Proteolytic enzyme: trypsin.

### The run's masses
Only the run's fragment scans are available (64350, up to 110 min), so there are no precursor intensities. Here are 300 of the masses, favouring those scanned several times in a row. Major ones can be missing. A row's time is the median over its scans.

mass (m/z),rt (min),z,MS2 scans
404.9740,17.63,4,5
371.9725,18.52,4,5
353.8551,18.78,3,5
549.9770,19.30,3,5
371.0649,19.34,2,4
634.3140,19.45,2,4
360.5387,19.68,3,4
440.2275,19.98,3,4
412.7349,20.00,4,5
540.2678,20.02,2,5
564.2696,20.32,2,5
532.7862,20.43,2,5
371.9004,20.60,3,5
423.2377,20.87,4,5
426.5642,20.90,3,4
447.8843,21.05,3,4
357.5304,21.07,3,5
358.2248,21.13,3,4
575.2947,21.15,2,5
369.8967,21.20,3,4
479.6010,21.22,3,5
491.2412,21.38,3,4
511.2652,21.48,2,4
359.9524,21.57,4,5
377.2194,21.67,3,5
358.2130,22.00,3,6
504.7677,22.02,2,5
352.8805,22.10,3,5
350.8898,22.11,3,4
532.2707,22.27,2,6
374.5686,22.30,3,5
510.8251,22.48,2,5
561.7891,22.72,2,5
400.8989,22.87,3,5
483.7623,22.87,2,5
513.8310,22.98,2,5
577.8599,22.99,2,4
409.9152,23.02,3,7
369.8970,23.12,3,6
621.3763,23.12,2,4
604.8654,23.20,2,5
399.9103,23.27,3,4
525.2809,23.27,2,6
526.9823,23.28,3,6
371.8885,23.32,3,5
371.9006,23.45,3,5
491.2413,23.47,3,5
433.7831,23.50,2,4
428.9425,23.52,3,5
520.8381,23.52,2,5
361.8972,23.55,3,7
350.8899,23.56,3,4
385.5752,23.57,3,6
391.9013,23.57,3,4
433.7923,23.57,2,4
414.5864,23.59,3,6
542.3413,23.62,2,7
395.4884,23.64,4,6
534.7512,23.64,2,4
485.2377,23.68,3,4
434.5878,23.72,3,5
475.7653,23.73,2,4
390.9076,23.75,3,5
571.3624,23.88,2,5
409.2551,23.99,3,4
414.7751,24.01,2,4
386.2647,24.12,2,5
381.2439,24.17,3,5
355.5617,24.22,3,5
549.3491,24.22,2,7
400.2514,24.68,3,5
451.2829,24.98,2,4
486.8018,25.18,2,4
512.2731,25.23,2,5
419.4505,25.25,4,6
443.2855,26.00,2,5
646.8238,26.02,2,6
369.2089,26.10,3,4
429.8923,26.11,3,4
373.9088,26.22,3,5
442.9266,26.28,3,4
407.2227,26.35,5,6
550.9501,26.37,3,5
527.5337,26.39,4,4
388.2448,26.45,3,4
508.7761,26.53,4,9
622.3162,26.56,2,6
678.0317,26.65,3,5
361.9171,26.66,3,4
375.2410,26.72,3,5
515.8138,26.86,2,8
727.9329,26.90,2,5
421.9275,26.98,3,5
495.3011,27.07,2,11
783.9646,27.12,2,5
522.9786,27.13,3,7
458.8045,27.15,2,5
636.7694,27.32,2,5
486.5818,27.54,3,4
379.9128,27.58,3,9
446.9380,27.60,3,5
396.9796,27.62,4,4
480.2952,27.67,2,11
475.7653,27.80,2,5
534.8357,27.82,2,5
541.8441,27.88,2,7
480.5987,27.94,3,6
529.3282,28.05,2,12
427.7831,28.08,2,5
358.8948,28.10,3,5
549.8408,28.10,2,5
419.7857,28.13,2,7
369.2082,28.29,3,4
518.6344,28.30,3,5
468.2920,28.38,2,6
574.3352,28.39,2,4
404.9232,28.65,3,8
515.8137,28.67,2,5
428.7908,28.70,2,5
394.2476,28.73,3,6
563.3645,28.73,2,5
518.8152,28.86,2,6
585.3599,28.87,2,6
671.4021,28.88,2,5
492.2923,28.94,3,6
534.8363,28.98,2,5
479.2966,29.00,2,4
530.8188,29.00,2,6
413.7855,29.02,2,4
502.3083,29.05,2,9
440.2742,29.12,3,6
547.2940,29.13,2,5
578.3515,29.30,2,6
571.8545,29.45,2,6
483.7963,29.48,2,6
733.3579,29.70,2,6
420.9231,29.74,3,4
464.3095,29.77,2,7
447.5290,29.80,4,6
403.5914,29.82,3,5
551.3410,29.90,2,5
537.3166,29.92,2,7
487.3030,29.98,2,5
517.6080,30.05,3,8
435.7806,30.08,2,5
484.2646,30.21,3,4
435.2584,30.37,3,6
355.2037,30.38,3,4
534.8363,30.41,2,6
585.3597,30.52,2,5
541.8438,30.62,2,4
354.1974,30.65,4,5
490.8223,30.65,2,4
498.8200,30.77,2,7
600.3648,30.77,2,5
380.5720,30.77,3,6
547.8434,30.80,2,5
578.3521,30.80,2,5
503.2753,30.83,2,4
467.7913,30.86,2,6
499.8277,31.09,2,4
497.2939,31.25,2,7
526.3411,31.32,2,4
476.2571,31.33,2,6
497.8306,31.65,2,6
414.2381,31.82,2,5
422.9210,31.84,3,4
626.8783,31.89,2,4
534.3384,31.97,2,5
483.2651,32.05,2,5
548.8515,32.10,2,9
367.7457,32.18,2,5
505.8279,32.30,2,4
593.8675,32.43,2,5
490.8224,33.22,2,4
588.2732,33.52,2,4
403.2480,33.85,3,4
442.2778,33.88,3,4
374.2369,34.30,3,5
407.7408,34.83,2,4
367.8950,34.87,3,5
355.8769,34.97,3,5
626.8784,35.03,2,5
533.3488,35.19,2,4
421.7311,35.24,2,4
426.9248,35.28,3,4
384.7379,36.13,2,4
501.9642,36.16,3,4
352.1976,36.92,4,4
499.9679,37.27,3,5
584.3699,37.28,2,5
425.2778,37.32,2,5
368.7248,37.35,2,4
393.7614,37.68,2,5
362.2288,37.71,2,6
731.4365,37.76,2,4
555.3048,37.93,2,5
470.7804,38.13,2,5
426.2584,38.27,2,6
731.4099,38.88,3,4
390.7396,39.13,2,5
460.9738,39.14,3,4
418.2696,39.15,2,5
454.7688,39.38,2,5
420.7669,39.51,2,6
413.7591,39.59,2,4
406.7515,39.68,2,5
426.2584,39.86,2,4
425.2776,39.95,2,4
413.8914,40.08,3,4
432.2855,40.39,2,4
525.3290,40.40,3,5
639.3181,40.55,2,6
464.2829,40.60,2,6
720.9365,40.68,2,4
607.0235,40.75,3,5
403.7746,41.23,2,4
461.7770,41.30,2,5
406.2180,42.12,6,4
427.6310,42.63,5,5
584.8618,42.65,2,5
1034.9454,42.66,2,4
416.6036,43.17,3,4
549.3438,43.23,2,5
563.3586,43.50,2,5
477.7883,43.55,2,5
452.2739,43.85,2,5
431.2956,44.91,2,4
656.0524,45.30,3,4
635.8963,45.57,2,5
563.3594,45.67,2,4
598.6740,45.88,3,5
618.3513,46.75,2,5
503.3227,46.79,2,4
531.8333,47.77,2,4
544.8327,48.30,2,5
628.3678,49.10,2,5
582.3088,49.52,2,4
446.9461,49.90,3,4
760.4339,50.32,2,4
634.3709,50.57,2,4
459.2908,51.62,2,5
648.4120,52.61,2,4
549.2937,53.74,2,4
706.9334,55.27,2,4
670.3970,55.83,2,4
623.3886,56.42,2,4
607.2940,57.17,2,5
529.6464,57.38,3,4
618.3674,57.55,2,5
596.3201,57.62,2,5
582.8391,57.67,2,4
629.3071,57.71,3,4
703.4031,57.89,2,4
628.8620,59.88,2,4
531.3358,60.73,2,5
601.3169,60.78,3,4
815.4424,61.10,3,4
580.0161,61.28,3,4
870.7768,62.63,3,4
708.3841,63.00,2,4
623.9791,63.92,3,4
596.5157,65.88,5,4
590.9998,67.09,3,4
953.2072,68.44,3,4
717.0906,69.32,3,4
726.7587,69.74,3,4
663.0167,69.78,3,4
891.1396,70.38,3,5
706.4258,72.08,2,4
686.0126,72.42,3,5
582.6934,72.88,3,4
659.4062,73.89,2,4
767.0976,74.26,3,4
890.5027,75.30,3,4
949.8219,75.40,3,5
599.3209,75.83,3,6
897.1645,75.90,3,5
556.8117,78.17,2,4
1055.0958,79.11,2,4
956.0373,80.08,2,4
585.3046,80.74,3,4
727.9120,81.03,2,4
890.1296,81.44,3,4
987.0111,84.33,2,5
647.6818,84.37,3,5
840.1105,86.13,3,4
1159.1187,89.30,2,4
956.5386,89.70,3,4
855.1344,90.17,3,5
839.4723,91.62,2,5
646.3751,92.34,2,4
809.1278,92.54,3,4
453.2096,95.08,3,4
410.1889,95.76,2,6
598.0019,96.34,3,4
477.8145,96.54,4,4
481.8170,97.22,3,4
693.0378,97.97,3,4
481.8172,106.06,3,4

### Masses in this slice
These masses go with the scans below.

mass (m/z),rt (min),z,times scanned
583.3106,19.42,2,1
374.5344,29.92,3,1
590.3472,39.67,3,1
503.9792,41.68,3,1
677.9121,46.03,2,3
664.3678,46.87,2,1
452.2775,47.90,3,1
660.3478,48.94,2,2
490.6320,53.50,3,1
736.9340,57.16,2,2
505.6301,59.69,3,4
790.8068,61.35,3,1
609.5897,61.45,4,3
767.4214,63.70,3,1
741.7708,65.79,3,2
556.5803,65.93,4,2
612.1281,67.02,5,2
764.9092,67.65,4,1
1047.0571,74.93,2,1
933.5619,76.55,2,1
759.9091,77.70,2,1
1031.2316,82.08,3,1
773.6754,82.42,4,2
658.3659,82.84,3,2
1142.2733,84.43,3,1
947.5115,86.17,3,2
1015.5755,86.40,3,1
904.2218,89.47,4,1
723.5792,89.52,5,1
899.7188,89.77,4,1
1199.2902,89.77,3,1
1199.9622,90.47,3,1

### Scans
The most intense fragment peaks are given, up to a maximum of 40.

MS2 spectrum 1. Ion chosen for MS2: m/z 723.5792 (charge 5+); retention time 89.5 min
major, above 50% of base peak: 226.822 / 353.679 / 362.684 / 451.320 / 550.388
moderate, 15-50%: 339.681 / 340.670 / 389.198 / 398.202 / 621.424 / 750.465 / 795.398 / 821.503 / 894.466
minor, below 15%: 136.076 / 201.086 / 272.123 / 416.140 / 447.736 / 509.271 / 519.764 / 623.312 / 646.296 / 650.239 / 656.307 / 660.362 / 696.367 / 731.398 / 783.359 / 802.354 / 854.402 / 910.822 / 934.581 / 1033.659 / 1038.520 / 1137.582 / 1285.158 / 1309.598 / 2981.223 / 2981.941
Proposed sequence: [+304.2071]-GM[+15.9949]NTAVGDEGGYAPNLGSNAEALAVIAEAVK[+304.2071] (probable)
Matched peaks: 451.320 y1, 550.388 y2, 621.424 y3, 750.465 y4, 821.503 y5, 934.581 y6, 1033.659 y7, 509.271 b2, 623.312 b3, 795.398 b5, 894.466 b6, 1309.598 b11, 660.362 b4-CH4SO, 731.398 b5-CH4SO, 201.086 internal-AE, 272.123 internal-VGD, 136.076 Imm-Y

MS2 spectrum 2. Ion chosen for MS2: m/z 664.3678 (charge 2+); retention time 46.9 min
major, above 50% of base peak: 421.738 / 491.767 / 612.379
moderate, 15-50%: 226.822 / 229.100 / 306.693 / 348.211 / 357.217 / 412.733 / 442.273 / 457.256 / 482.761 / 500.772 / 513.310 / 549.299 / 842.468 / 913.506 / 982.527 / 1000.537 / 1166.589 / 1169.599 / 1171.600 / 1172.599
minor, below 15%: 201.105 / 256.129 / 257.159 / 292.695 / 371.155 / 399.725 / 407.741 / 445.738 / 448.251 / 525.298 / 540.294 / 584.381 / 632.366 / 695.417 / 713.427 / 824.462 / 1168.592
Proposed sequence: [+304.2071]-ASLSVYNNR (possible)
Matched peaks: no assignments

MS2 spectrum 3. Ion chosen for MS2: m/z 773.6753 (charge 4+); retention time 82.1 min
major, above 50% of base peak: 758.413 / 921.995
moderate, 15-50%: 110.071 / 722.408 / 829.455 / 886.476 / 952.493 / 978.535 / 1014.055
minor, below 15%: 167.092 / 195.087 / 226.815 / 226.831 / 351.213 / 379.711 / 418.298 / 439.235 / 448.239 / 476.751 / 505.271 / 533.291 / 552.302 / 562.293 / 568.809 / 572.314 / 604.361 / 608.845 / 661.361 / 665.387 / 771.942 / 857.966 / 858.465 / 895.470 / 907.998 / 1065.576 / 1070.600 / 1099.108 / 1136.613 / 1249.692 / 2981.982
Proposed sequence: [+304.2071]-IGEIRDDILNVN[+0.9840]GGAIALGHPVGATGTR (confident)
Matched peaks: 505.271 y5, 562.293 y6, 661.361 y7, 758.413 y8, 379.711 y8++, 895.470 y9, 448.239 y9++, 952.493 y10, 476.751 y10++, 1065.576 y11, 533.291 y11++, 1136.613 y12, 568.809 y12++, 1249.692 y13, 418.298 b1, 604.361 b3, 552.302 b7++, 608.845 b8++, 665.387 b9++, 722.408 b10++, 771.942 b11++, 829.455 b12++, 857.966 b13++, 886.476 b14++, 921.995 b15++, 978.535 b16++, 1014.055 b17++, 1070.600 b18++, 1099.108 b19++, 439.235 y9-H2O++, 167.092 internal-GH-CO, 195.087 internal-GH, 110.071 Imm-H, 858.465 b13++ M+1

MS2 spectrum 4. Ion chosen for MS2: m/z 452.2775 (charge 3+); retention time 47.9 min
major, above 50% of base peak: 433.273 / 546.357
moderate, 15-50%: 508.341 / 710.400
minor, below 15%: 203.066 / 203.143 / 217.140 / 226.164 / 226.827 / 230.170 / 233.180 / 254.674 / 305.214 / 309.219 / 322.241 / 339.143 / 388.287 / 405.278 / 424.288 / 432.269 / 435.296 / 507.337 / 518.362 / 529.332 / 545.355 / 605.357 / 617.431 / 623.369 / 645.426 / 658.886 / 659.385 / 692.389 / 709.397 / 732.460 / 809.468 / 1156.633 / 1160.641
Proposed sequence: [+304.2071]-QLVSDGK[+304.2071] (confident)
Matched peaks: 226.164 y1++, 508.341 y2, 254.674 y2++, 623.369 y3, 710.400 y4, 809.468 y5, 433.273 b1, 546.357 b2, 645.426 b3, 732.460 b4, 605.357 y3-H2O, 692.389 y4-H2O, 529.332 b2-NH3, 405.278 a1, 518.362 a2, 617.431 a3, 203.066 internal-SD, 305.214 intact tag

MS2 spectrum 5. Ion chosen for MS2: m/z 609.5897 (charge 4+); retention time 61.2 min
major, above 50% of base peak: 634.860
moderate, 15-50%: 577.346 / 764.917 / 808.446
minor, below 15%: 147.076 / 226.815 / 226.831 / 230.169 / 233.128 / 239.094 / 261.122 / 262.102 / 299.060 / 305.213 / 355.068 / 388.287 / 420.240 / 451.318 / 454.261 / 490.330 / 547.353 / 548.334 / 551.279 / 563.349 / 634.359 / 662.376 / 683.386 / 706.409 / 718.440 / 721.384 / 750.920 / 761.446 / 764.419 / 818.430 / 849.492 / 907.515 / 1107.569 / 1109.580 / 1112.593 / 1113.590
Proposed sequence: [+304.2071]-DMGLK[+304.2071]DPYVGK[+304.2071]GDQ (confident)
Matched peaks: 147.076 y1, 262.102 y2, 808.446 y5, 907.515 y6, 454.261 y6++, 420.240 b1, 551.279 b2, 721.384 b4, 577.346 b5++, 634.860 b6++, 683.386 b7++, 764.917 b8++, 706.409 b11+++, 233.128 internal-PY-CO, 261.122 internal-PY, 490.330 internal-GK[+304.2071], 547.353 internal-GK[+304.2071]G, 548.334 internal-K[+304.2071]D, 662.376 internal-GK[+304.2071]GD, 718.440 internal-GLK[+304.2071]D, 305.213 intact tag

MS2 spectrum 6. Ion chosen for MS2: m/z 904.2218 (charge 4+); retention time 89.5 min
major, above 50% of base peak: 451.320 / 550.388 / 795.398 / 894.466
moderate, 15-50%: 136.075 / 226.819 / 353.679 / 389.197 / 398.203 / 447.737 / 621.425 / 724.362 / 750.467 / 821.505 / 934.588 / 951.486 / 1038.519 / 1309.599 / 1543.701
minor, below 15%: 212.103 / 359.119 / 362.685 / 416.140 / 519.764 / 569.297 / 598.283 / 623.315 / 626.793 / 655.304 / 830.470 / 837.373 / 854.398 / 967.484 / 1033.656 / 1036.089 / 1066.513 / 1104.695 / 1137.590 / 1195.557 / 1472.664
Same neutral mass as scan 1, in a different charge state and at about the same time. Shared peaks include scan 1's b11, y1, y2, y3, y4, y5, y6 and y7.
Proposed sequence: [+304.2071]-GM[+15.9949]NTAVGDEGGYAPNLGSNAEALAVIAEAVK[+304.2071] (confident)
Matched peaks: 451.320 y1, 550.388 y2, 621.425 y3, 750.467 y4, 821.505 y5, 934.588 y6, 1033.656 y7, 1104.695 y8, 1036.089 y18++, 623.315 b3, 724.362 b4, 795.398 b5, 894.466 b6, 951.486 b7, 1066.513 b8, 1195.557 b9, 1309.599 b11, 1472.664 b12, 1543.701 b13, 830.470 b6-CH4SO, 1038.519 a8, 212.103 internal-PN, 359.119 internal-GDEG, 136.075 Imm-Y

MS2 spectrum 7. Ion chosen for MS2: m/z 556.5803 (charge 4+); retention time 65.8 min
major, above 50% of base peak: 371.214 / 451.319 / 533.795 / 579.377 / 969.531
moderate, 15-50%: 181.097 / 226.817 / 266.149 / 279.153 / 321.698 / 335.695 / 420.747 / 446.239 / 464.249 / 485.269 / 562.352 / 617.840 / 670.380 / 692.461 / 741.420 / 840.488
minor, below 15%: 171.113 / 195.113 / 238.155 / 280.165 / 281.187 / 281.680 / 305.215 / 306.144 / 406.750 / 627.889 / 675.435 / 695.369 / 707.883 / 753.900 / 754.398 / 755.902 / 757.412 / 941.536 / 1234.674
Proposed sequence: [+304.2071]-HDLAVEPPAPTVLQK[+304.2071] (confident)
Matched peaks: 451.319 y1, 579.377 y2, 692.461 y3, 627.889 y9++, 279.153 b2++, 670.380 b3, 335.695 b3++, 741.420 b4, 371.214 b4++, 840.488 b5, 420.747 b5++, 969.531 b6, 485.269 b6++, 533.795 b7++, 1234.674 b9, 617.840 b9++, 562.352 y2-NH3, 281.680 y2-NH3++, 675.435 y3-NH3, 707.883 b11-H2O++, 757.412 b12-H2O++, 941.536 a6, 171.113 internal-AV, 195.113 internal-PP, 266.149 internal-PPA, 464.249 internal-PPAPT, 305.215 intact tag

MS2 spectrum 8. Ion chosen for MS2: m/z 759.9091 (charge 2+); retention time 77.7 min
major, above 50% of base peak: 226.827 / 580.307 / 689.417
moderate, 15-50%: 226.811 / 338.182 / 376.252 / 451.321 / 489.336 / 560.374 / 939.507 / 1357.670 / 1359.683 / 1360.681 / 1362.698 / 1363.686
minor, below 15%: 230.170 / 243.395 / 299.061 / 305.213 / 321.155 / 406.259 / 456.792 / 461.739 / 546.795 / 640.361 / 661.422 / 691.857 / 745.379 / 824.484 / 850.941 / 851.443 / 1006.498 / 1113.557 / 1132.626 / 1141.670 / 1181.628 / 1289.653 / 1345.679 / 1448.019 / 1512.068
Proposed sequence: [+304.2071]-TSFIADLEYR (confident)
Matched peaks: 338.182 y2, 580.307 y4, 1113.557 y9, 406.259 b1, 640.361 b3, 824.484 b5, 939.507 b6, 1181.628 b8, 321.155 y2-NH3, 305.213 intact tag

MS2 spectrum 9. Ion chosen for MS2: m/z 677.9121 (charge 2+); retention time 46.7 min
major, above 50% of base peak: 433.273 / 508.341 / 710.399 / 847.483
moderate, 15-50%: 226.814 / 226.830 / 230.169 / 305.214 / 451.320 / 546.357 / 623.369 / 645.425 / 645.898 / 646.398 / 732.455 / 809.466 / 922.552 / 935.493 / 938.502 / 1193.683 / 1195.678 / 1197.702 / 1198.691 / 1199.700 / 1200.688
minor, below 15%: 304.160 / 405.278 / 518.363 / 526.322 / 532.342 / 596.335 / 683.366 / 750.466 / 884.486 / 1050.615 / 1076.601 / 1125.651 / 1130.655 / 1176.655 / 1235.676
Same neutral mass as scan 4, at another charge. The peaks in common include scan 4's b1, b2, b3, b4, y2, y3, y4 and y5.
Proposed sequence: [+304.2071]-QLVSDGK[+304.2071] (confident)
Matched peaks: 451.320 y1, 508.341 y2, 623.369 y3, 710.399 y4, 809.466 y5, 922.552 y6, 433.273 b1, 546.357 b2, 645.425 b3, 732.455 b4, 847.483 b5, 405.278 a1, 518.363 a2, 305.214 intact tag

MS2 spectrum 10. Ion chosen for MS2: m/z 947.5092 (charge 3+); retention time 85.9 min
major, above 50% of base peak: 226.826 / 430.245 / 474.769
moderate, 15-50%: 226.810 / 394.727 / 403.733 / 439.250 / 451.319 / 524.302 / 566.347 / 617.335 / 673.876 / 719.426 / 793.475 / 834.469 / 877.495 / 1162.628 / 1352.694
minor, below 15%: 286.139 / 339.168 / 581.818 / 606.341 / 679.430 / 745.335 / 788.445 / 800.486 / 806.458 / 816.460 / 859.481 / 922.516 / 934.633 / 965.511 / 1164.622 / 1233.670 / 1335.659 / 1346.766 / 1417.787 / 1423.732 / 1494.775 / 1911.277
Proposed sequence: [+304.2071]-TAELSAAVDALAASTNQENLDK[+304.2071] (confident)
Matched peaks: 451.319 y1, 566.347 y2, 679.430 y3, 793.475 y4, 922.516 y5, 1164.622 y7, 1352.694 y9, 1423.732 y10, 1494.775 y11, 606.341 b3, 719.426 b4, 806.458 b5, 877.495 b6, 1162.628 b9, 1233.670 b10, 1417.787 b12, 1335.659 y9-NH3, 788.445 b5-H2O, 859.481 b6-H2O, 286.139 internal-AVD

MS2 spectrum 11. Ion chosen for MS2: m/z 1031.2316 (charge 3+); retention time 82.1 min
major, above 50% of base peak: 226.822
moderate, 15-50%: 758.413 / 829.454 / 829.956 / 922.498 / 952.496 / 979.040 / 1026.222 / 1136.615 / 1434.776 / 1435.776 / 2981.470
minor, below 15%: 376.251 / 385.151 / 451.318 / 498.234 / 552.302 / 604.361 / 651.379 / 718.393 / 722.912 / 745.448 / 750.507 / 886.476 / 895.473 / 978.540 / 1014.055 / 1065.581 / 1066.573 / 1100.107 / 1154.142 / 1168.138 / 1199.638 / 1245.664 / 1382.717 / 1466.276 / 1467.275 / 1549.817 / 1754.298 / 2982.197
The same neutral mass as scan 3, in a different charge state and at about the same time. The peaks in common include scan 3's b14++, b16++, b17++, y8, y9, y10, y11 and y12.
Proposed sequence: [+304.2071]-IGEIRDDILNVN[+0.9840]GGAIALGHPVGATGTR (probable)
Matched peaks: 758.413 y8, 895.473 y9, 952.496 y10, 1065.581 y11, 1136.615 y12, 1434.776 y16, 1549.817 y17, 604.361 b3, 552.302 b7++, 829.454 b12++, 886.476 b14++, 978.540 b16++, 1014.055 b17++, 829.956 b12++ M+1, 979.040 b16++ M+1, 1435.776 y16 M+1

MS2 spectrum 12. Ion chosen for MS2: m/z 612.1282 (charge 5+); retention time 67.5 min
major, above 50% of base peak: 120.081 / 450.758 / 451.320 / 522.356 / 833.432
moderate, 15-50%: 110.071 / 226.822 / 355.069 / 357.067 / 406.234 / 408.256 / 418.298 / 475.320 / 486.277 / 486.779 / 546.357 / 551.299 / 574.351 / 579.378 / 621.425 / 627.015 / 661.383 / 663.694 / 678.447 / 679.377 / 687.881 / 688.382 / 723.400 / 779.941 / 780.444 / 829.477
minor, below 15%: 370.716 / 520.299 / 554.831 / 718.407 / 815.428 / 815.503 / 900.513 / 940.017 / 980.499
Proposed sequence: [+304.2071]-LGADGDFAQGYVIAHEVGHHVQK[+304.2071] (confident)
Matched peaks: 451.320 y1, 579.378 y2, 678.447 y3, 815.503 y4, 408.256 y4++, 554.831 y7++, 687.881 y9++, 723.400 y10++, 779.941 y11++, 520.299 y11+++, 829.477 y12++, 418.298 b1, 475.320 b2, 546.357 b3, 661.383 b4, 718.407 b5, 833.432 b6, 980.499 b7, 815.428 b6-H2O, 110.071 Imm-H, 120.081 Imm-F, 688.382 y9++ M+1, 780.444 y11++ M+1

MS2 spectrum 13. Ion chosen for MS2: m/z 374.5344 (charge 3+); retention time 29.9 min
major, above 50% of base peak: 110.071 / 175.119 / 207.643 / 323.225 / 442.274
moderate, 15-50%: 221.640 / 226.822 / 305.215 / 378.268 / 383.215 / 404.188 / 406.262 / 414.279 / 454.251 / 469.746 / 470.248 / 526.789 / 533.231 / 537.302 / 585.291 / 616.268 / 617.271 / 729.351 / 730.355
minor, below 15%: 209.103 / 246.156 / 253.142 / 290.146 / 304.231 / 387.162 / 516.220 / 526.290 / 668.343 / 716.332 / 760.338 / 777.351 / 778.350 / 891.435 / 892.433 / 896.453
Proposed sequence: [+304.2071]-TMMAHAR (confident)
Matched peaks: 175.119 y1, 246.156 y2, 383.215 y3, 454.251 y4, 585.291 y5, 716.332 y6, 406.262 b1, 537.302 b2, 668.343 b3, 378.268 a1, 110.071 Imm-H, 305.215 intact tag

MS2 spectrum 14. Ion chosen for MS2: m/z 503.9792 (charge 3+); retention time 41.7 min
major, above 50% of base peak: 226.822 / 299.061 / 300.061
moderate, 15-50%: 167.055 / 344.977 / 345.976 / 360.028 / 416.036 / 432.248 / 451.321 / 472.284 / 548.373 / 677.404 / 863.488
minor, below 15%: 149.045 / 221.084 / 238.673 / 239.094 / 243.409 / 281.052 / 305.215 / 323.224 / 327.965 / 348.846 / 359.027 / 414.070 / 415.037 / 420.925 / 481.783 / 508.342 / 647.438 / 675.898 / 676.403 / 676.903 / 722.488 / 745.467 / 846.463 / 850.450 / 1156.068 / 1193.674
Proposed sequence: [+304.2071]-LSDSRVPK[+304.2071] (probable)
Matched peaks: 451.321 y1, 548.373 y2, 647.438 y3, 863.488 b5, 432.248 b5++, 481.783 b6++, 846.463 b5-NH3, 305.215 intact tag

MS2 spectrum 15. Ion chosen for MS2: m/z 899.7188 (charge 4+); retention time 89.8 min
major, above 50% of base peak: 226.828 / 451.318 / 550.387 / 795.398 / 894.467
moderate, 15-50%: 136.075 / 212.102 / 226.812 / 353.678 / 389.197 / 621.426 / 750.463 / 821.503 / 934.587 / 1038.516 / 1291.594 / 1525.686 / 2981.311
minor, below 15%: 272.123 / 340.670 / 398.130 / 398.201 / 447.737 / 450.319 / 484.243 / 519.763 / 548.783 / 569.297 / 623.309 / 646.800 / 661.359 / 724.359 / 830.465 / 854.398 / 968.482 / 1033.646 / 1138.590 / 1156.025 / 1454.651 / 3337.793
Proposed sequence: [+304.2071]-GM[+15.9949]NTAVGD[-18.0106]EGGYAPNLGSNAEALAVIAEAVK[+304.2071] (unlikely); else [+304.2071]-GM[+15.9949]NTAVGDE[-18.0106]GGYAPNLGSNAEALAVIAEAVK[+304.2071] (unlikely)
The site of the modification is ambiguous.
Matched peaks under the best match: 451.318 y1, 550.387 y2, 621.426 y3, 750.463 y4, 821.503 y5, 934.587 y6, 1033.646 y7, 623.309 b3, 724.359 b4, 795.398 b5, 894.467 b6, 1291.594 b11, 1454.651 b12, 1525.686 b13, 830.465 b6-CH4SO, 212.102 internal-PN, 272.123 internal-AEA, 136.075 Imm-Y

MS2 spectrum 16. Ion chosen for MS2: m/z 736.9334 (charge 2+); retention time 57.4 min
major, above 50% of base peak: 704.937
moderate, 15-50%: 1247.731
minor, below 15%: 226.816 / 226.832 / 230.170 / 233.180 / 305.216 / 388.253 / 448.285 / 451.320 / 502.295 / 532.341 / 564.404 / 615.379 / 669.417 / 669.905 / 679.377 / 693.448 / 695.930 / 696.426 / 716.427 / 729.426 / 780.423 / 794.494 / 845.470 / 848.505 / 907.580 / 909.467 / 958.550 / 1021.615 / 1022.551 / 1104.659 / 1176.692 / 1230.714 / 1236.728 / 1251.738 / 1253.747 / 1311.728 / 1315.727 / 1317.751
Proposed sequence: [+304.2071]-M[+15.9949]NLTELK[+304.2071] (confident)
Matched peaks: 451.320 y1, 564.404 y2, 693.448 y3, 794.494 y4, 907.580 y5, 1021.615 y6, 679.377 b3, 780.423 b4, 909.467 b5, 1022.551 b6, 502.295 b2-CH4SO, 615.379 b3-CH4SO, 716.427 b4-CH4SO, 845.470 b5-CH4SO, 958.550 b6-CH4SO, 704.937 precursor-CH4SO++, 305.216 intact tag

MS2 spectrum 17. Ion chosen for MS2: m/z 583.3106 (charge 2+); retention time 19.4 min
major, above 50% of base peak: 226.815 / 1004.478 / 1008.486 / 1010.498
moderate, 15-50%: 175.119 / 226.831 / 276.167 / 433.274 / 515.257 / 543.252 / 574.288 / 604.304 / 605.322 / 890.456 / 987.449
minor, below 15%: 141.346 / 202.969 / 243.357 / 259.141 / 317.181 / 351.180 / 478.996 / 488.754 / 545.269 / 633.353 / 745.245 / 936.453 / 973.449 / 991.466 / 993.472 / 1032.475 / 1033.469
Proposed sequence: [+304.2071]-QEAQETR (probable)
Matched peaks: 175.119 y1, 276.167 y2, 604.304 y5, 433.274 b1, 633.353 b3, 890.456 b5, 259.141 y2-NH3, 515.257 y4-H2O

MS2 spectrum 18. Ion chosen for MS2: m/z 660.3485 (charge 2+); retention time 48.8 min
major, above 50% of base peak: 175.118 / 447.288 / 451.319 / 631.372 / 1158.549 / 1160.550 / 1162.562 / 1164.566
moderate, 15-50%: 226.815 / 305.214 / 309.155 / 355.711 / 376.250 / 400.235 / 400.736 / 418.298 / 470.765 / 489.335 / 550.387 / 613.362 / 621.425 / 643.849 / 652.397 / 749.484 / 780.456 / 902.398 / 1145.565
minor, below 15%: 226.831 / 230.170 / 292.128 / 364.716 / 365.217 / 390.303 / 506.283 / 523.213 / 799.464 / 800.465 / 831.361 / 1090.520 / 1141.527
Proposed sequence: [+304.2071]-LAYQYSDR (confident)
Matched peaks: 175.118 y1, 831.361 y6, 902.398 y7, 418.298 b1, 489.335 b2, 652.397 b3, 780.456 b4, 523.213 y4-NH3, 390.303 a1, 305.214 intact tag
Probably co-isolated: [+304.2071]-AAPSPAASAAQGAAVK[+304.2071]/3 at m/z 659.39, with 447.288 b2, 451.319 y1, 550.387 y2, 621.425 y3, 631.372 b4, 749.484 y5, 799.464 b6

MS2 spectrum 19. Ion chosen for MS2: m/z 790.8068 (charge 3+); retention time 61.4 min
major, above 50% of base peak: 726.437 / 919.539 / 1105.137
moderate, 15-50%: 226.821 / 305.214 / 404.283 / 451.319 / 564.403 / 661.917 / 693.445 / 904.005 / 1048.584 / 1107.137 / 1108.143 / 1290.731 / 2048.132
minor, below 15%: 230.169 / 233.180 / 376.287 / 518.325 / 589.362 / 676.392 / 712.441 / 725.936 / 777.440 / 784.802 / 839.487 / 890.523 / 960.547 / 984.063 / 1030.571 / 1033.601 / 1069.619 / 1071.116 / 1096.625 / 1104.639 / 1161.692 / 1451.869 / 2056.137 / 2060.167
Proposed sequence: [+304.2071]-VNASTLK[+304.2071]EPEEIK[+304.2071] (confident)
Matched peaks: 451.319 y1, 564.403 y2, 693.445 y3, 919.539 y5, 1048.584 y6, 984.063 y12++, 404.283 b1, 518.325 b2, 589.362 b3, 676.392 b4, 777.440 b5, 890.523 b6, 661.917 b7++, 1451.869 b8, 726.437 b8++, 839.487 b10++, 904.005 b11++, 960.547 b12++, 1030.571 y6-H2O, 376.287 a1, 784.802 precursor-H2O+++, 305.214 intact tag

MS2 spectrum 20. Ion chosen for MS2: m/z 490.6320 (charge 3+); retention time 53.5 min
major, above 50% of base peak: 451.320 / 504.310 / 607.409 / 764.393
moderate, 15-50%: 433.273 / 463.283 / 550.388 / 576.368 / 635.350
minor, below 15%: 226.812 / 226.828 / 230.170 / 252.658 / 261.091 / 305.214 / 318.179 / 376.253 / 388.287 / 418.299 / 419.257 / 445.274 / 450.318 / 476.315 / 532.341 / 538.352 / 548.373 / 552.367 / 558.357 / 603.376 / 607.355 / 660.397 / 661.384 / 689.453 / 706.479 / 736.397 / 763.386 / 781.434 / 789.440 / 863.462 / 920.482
Proposed sequence: [+304.2071]-ASIINESK[+304.2071] (confident)
Matched peaks: 451.320 y1, 538.352 y2, 781.434 y4, 504.310 y6++, 376.253 b1, 463.283 b2, 576.368 b3, 689.453 b4, 445.274 b2-H2O, 558.357 b3-H2O, 548.373 a3, 305.214 intact tag
Probably co-isolated: [+304.2071]-QAMEVGVK[+304.2071]/3 at m/z 490.63, with 550.388 y2, 607.409 y3, 635.350 b3, 706.479 y4, 764.393 b4, 863.462 b5, 920.482 b6

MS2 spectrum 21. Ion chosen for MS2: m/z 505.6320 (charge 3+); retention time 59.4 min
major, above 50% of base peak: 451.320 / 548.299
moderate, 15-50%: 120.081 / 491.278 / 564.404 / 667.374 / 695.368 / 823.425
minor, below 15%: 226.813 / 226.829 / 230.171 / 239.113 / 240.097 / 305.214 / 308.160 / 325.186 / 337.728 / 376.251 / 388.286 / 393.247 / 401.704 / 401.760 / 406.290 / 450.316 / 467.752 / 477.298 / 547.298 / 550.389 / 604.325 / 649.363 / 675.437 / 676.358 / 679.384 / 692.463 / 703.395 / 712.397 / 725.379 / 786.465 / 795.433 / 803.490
Proposed sequence: [+304.2071]-ADGFQQLK[+304.2071] (confident)
Matched peaks: 451.320 y1, 564.404 y2, 692.463 y3, 376.251 b1, 491.278 b2, 548.299 b3, 695.368 b4, 823.425 b5, 675.437 y3-NH3, 803.490 y4-NH3, 667.374 a4, 795.433 a5, 120.081 Imm-F, 305.214 intact tag

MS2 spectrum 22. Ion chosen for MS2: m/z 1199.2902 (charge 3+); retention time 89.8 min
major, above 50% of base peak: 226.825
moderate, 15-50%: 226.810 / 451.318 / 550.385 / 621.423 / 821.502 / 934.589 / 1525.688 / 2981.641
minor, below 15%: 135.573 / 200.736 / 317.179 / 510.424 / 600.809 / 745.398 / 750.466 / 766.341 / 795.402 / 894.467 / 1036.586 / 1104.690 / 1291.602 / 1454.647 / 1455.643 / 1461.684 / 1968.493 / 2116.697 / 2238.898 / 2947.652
Proposed sequence: [+304.2071]-GM[+15.9949]NTAVGD[-18.0106]EGGYAPNLGSNAEALAVIAEAVK[+304.2071] (unlikely); else [+304.2071]-GM[+15.9949]NTAVGDE[-18.0106]GGYAPNLGSNAEALAVIAEAVK[+304.2071] (unlikely)
The site of the modification is ambiguous.
Matched peaks under the best match: 451.318 y1, 550.385 y2, 621.423 y3, 750.466 y4, 821.502 y5, 934.589 y6, 1104.690 y8, 795.402 b5, 894.467 b6, 1454.647 b12, 1525.688 b13, 1461.684 b13-CH4SO, 1455.643 b12 M+1

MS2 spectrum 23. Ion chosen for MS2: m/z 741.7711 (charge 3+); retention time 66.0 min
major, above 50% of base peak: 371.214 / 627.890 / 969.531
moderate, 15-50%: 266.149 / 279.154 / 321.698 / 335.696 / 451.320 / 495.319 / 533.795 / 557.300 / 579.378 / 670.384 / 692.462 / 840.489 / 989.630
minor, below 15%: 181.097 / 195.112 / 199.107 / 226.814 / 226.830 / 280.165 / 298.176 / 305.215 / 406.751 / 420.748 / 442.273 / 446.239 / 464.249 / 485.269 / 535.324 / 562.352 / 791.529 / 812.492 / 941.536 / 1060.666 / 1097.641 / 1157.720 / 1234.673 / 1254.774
Same neutral mass as scan 7, in a different charge state and at about the same time. Shared peaks include that scan's b6, b6++, b7++, b9, y1, y2, y3 and y9++.
Proposed sequence: [+304.2071]-HDLAVEPPAPTVLQK[+304.2071] (confident)
Matched peaks: 451.320 y1, 579.378 y2, 692.462 y3, 791.529 y4, 989.630 y6, 495.319 y6++, 1060.666 y7, 1157.720 y8, 1254.774 y9, 627.890 y9++, 442.273 b1, 557.300 b2, 279.154 b2++, 670.384 b3, 335.696 b3++, 371.214 b4++, 840.489 b5, 420.748 b5++, 969.531 b6, 485.269 b6++, 533.795 b7++, 1234.673 b9, 562.352 y2-NH3, 812.492 a5, 941.536 a6, 181.097 internal-PT-H2O, 195.112 internal-PP, 199.107 internal-PT, 266.149 internal-PPA, 280.165 internal-PTV-H2O, 298.176 internal-PTV, 464.249 internal-PPAPT, 305.215 intact tag

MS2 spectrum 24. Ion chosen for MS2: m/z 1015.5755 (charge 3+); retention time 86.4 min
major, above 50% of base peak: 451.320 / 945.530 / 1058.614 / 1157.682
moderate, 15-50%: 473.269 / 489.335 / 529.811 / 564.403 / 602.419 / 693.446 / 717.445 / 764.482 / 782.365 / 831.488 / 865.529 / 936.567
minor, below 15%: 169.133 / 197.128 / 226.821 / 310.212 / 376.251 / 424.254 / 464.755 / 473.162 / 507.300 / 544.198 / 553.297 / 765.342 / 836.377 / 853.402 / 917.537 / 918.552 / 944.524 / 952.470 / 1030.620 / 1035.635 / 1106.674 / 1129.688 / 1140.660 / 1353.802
Proposed sequence: [+304.2071]-ALLDNNIVPVINENDAVATAEIK[+304.2071] (confident)
Matched peaks: 451.320 y1, 564.403 y2, 693.446 y3, 764.482 y4, 865.529 y5, 936.567 y6, 1035.635 y7, 1106.674 y8, 944.524 y15++, 376.251 b1, 489.335 b2, 602.419 b3, 717.445 b4, 831.488 b5, 945.530 b6, 1058.614 b7, 1157.682 b8, 1353.802 b10, 918.552 y6-H2O, 1140.660 b8-NH3, 917.537 a6, 1030.620 a7, 1129.688 a8, 169.133 internal-VP-CO, 197.128 internal-VP, 310.212 internal-IVP, 424.254 internal-NIVP, 473.162 internal-NEND, 553.297 internal-PVINE

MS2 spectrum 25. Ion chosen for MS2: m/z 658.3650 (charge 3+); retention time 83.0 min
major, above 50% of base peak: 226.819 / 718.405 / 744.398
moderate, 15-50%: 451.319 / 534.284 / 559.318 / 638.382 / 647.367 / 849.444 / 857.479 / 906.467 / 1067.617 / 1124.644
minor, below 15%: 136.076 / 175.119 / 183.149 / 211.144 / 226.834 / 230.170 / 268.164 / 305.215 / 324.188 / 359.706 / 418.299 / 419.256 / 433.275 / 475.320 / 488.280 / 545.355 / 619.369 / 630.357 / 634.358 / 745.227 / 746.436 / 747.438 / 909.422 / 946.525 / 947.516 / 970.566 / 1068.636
Proposed sequence: [+304.2071]-NDIAMGPLINAAALER (confident)
Matched peaks: 175.119 y1, 488.280 y4, 559.318 y5, 630.357 y6, 744.398 y7, 857.479 y8, 970.566 y9, 1067.617 y10, 1124.644 y11, 419.256 b1, 534.284 b2, 647.367 b3, 718.405 b4, 849.444 b5, 906.467 b6, 619.369 a3, 183.149 internal-PL-CO, 211.144 internal-PL, 268.164 internal-GPL, 305.215 intact tag

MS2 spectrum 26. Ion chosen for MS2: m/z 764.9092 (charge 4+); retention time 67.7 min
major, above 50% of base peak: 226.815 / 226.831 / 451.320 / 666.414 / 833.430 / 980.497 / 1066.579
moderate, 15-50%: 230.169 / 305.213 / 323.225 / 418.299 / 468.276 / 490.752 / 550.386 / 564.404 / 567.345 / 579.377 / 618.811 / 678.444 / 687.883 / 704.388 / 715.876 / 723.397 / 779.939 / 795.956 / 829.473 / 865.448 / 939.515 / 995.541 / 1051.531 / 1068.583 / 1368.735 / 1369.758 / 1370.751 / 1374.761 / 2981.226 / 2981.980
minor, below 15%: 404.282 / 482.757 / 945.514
The same neutral mass as scan 12, in a different charge state and at about the same time. The peaks in common include scan 12's b7, y1, y2, y3, y9++, y10++, y11++ and y12++.
Proposed sequence: [+304.2071]-LGADGDFAQGYVIAHEVGHHVQK[+304.2071] (confident)
Matched peaks: 451.320 y1, 579.377 y2, 678.444 y3, 1374.761 y9, 687.883 y9++, 723.397 y10++, 779.939 y11++, 829.473 y12++, 939.515 y14++, 418.299 b1, 833.430 b6, 980.497 b7, 1051.531 b8, 305.213 intact tag

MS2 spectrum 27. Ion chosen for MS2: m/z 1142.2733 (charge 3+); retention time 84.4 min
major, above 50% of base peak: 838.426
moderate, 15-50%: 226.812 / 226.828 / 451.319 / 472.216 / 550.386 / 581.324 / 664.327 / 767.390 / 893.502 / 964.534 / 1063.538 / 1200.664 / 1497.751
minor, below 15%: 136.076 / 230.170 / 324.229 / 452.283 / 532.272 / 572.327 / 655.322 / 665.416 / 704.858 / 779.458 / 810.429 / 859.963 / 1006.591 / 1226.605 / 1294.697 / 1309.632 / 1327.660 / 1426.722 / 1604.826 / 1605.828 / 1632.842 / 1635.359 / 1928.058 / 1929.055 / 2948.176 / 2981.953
Proposed sequence: [+304.2071]-FEGEAPAGYTVAPILFEQGHLNNDVK[+304.2071] (confident)
Matched peaks: 451.319 y1, 550.386 y2, 665.416 y3, 779.458 y4, 893.502 y5, 1006.591 y6, 572.327 y7++, 1200.664 y8, 1604.826 y11, 1928.058 y14, 964.534 y14++, 452.283 b1, 581.324 b2, 767.390 b4, 838.426 b5, 1063.538 b8, 1226.605 b9, 1327.660 b10, 1426.722 b11, 1497.751 b12, 1309.632 b10-H2O, 810.429 a5, 324.229 internal-PIL, 136.076 Imm-Y, 1605.828 y11 M+1, 1929.055 y14 M+1

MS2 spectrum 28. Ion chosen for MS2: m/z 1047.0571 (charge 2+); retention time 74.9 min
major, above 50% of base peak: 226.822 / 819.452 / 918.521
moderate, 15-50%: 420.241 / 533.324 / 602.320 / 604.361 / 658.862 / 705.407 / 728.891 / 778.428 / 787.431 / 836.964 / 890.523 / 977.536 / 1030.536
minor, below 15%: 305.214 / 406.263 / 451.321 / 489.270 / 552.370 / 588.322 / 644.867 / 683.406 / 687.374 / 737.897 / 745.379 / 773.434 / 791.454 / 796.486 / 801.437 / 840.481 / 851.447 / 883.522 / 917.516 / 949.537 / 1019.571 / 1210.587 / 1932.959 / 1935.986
Proposed sequence: [+304.2071]-TAATSDEMVSLMTK[+304.2071] (probable)
Matched peaks: 451.321 y1, 552.370 y2, 683.406 y3, 796.486 y4, 883.522 y5, 406.263 b1, 851.447 b6, 1210.587 b9, 305.214 intact tag

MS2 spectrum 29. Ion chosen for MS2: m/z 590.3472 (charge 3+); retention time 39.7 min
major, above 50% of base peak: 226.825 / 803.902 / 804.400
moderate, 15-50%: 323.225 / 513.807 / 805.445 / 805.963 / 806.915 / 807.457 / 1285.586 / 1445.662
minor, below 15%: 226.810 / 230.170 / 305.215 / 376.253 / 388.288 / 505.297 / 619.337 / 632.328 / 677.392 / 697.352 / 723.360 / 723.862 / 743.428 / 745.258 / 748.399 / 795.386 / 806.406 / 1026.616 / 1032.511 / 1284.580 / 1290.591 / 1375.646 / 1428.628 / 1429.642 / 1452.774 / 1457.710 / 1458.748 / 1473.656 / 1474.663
Proposed sequence: none found

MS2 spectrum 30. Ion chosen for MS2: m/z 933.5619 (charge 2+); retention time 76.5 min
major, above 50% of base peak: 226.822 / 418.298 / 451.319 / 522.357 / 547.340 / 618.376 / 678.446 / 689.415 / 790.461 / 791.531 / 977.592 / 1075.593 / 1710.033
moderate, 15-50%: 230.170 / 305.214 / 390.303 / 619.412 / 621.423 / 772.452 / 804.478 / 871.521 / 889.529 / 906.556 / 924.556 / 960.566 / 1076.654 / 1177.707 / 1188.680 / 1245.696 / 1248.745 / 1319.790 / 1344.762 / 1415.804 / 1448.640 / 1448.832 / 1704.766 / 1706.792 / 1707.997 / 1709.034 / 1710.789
Proposed sequence: [+304.2071]-LEAATVADLGVAK[+304.2071] (confident)
Matched peaks: 451.319 y1, 522.357 y2, 621.423 y3, 678.446 y4, 791.531 y5, 906.556 y6, 977.592 y7, 1076.654 y8, 1177.707 y9, 1248.745 y10, 1319.790 y11, 1448.832 y12, 418.298 b1, 547.340 b2, 618.376 b3, 689.415 b4, 790.461 b5, 889.529 b6, 960.566 b7, 1075.593 b8, 1188.680 b9, 1245.696 b10, 1344.762 b11, 1415.804 b12, 772.452 b5-H2O, 871.521 b6-H2O, 390.303 a1, 924.556 precursor-H2O++, 305.214 intact tag

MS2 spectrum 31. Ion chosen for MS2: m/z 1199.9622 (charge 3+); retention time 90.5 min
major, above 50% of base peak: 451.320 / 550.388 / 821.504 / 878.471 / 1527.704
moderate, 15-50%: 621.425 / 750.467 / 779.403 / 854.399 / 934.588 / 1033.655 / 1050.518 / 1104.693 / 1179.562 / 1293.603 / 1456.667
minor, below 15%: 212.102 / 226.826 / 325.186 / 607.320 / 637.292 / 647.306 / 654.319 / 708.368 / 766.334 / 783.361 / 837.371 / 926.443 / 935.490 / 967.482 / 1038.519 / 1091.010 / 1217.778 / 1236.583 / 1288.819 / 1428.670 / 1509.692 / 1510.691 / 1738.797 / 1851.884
Against scan 6, the neutral mass is about 15.99 Da lighter. Shared peaks include scan 6's y1, y2, y3, y4, y5, y6, y7 and y8. Shifted by that mass: that scan's b3 to 607.320, b4 to 708.368, b5 to 779.403, b6 to 878.471, b7 to 935.490.
Proposed sequence: [+304.2071]-GMNTAVGDEGGYAPNLGSNAEALAVIAEAVK[+304.2071] (confident)
Matched peaks: 451.320 y1, 550.388 y2, 621.425 y3, 750.467 y4, 821.504 y5, 934.588 y6, 1033.655 y7, 1104.693 y8, 1217.778 y9, 1288.819 y10, 607.320 b3, 708.368 b4, 779.403 b5, 878.471 b6, 935.490 b7, 1050.518 b8, 1179.562 b9, 1236.583 b10, 1293.603 b11, 1456.667 b12, 1527.704 b13, 1738.797 b15, 1851.884 b16, 1509.692 b13-H2O, 1510.691 b13-NH3, 1428.670 a12, 212.102 internal-PN, 325.186 internal-PNL

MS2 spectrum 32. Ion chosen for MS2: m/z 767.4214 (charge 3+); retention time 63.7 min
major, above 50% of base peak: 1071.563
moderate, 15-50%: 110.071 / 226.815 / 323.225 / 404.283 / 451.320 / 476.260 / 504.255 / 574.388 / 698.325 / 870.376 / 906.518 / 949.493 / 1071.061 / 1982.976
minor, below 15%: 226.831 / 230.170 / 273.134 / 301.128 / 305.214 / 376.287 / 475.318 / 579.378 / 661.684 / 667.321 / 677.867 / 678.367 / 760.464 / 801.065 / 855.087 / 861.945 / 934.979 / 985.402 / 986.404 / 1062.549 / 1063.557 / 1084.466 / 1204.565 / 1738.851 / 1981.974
Proposed sequence: [+304.2071]-VAVWADREYPTEGAK[+304.2071] (confident)
Matched peaks: 451.320 y1, 579.378 y3, 906.518 y6, 677.867 y9++, 404.283 b1, 475.318 b2, 574.388 b3, 760.464 b4, 376.287 a1, 305.214 intact tag, 678.367 y9++ M+1

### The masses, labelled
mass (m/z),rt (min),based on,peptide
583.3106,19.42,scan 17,[+304.2071]-QEAQETR
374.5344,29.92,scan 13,[+304.2071]-TMMAHAR
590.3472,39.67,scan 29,unassigned
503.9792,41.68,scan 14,[+304.2071]-LSDSRVPK[+304.2071]
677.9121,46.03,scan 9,[+304.2071]-QLVSDGK[+304.2071]
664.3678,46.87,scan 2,[+304.2071]-ASLSVYNNR (uncertain)
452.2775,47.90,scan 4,[+304.2071]-QLVSDGK[+304.2071]
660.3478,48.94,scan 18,[+304.2071]-LAYQYSDR
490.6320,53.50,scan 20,[+304.2071]-ASIINESK[+304.2071]
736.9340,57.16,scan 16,[+304.2071]-M[+15.9949]NLTELK[+304.2071]
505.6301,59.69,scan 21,[+304.2071]-ADGFQQLK[+304.2071]
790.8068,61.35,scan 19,[+304.2071]-VNASTLK[+304.2071]EPEEIK[+304.2071]
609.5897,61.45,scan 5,[+304.2071]-DMGLK[+304.2071]DPYVGK[+304.2071]GDQ
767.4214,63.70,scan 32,[+304.2071]-VAVWADREYPTEGAK[+304.2071]
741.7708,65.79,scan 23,[+304.2071]-HDLAVEPPAPTVLQK[+304.2071]
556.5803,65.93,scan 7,[+304.2071]-HDLAVEPPAPTVLQK[+304.2071]
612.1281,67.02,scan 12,[+304.2071]-LGADGDFAQGYVIAHEVGHHVQK[+304.2071]
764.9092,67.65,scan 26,[+304.2071]-LGADGDFAQGYVIAHEVGHHVQK[+304.2071]
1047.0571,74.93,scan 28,[+304.2071]-TAATSDEMVSLMTK[+304.2071]
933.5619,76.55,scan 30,[+304.2071]-LEAATVADLGVAK[+304.2071]
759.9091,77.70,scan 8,[+304.2071]-TSFIADLEYR
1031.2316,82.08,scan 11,[+304.2071]-IGEIRDDILNVN[+0.9840]GGAIALGHPVGATGTR
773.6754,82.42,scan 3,[+304.2071]-IGEIRDDILNVN[+0.9840]GGAIALGHPVGATGTR
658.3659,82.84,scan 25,[+304.2071]-NDIAMGPLINAAALER
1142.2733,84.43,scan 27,[+304.2071]-FEGEAPAGYTVAPILFEQGHLNNDVK[+304.2071]
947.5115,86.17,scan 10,[+304.2071]-TAELSAAVDALAASTNQENLDK[+304.2071]
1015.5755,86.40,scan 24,[+304.2071]-ALLDNNIVPVINENDAVATAEIK[+304.2071]
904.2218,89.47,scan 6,[+304.2071]-GM[+15.9949]NTAVGDEGGYAPNLGSNAEALAVIAEAVK[+304.2071]
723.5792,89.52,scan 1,[+304.2071]-GM[+15.9949]NTAVGDEGGYAPNLGSNAEALAVIAEAVK[+304.2071]
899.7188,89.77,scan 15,[+304.2071]-GM[+15.9949]NTAVGD[-18.0106]EGGYAPNLGSNAEALAVIAEAVK[+304.2071] (only a guess)
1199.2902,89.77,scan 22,[+304.2071]-GM[+15.9949]NTAVGD[-18.0106]EGGYAPNLGSNAEALAVIAEAVK[+304.2071] (only a guess)
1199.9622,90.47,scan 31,[+304.2071]-GMNTAVGDEGGYAPNLGSNAEALAVIAEAVK[+304.2071]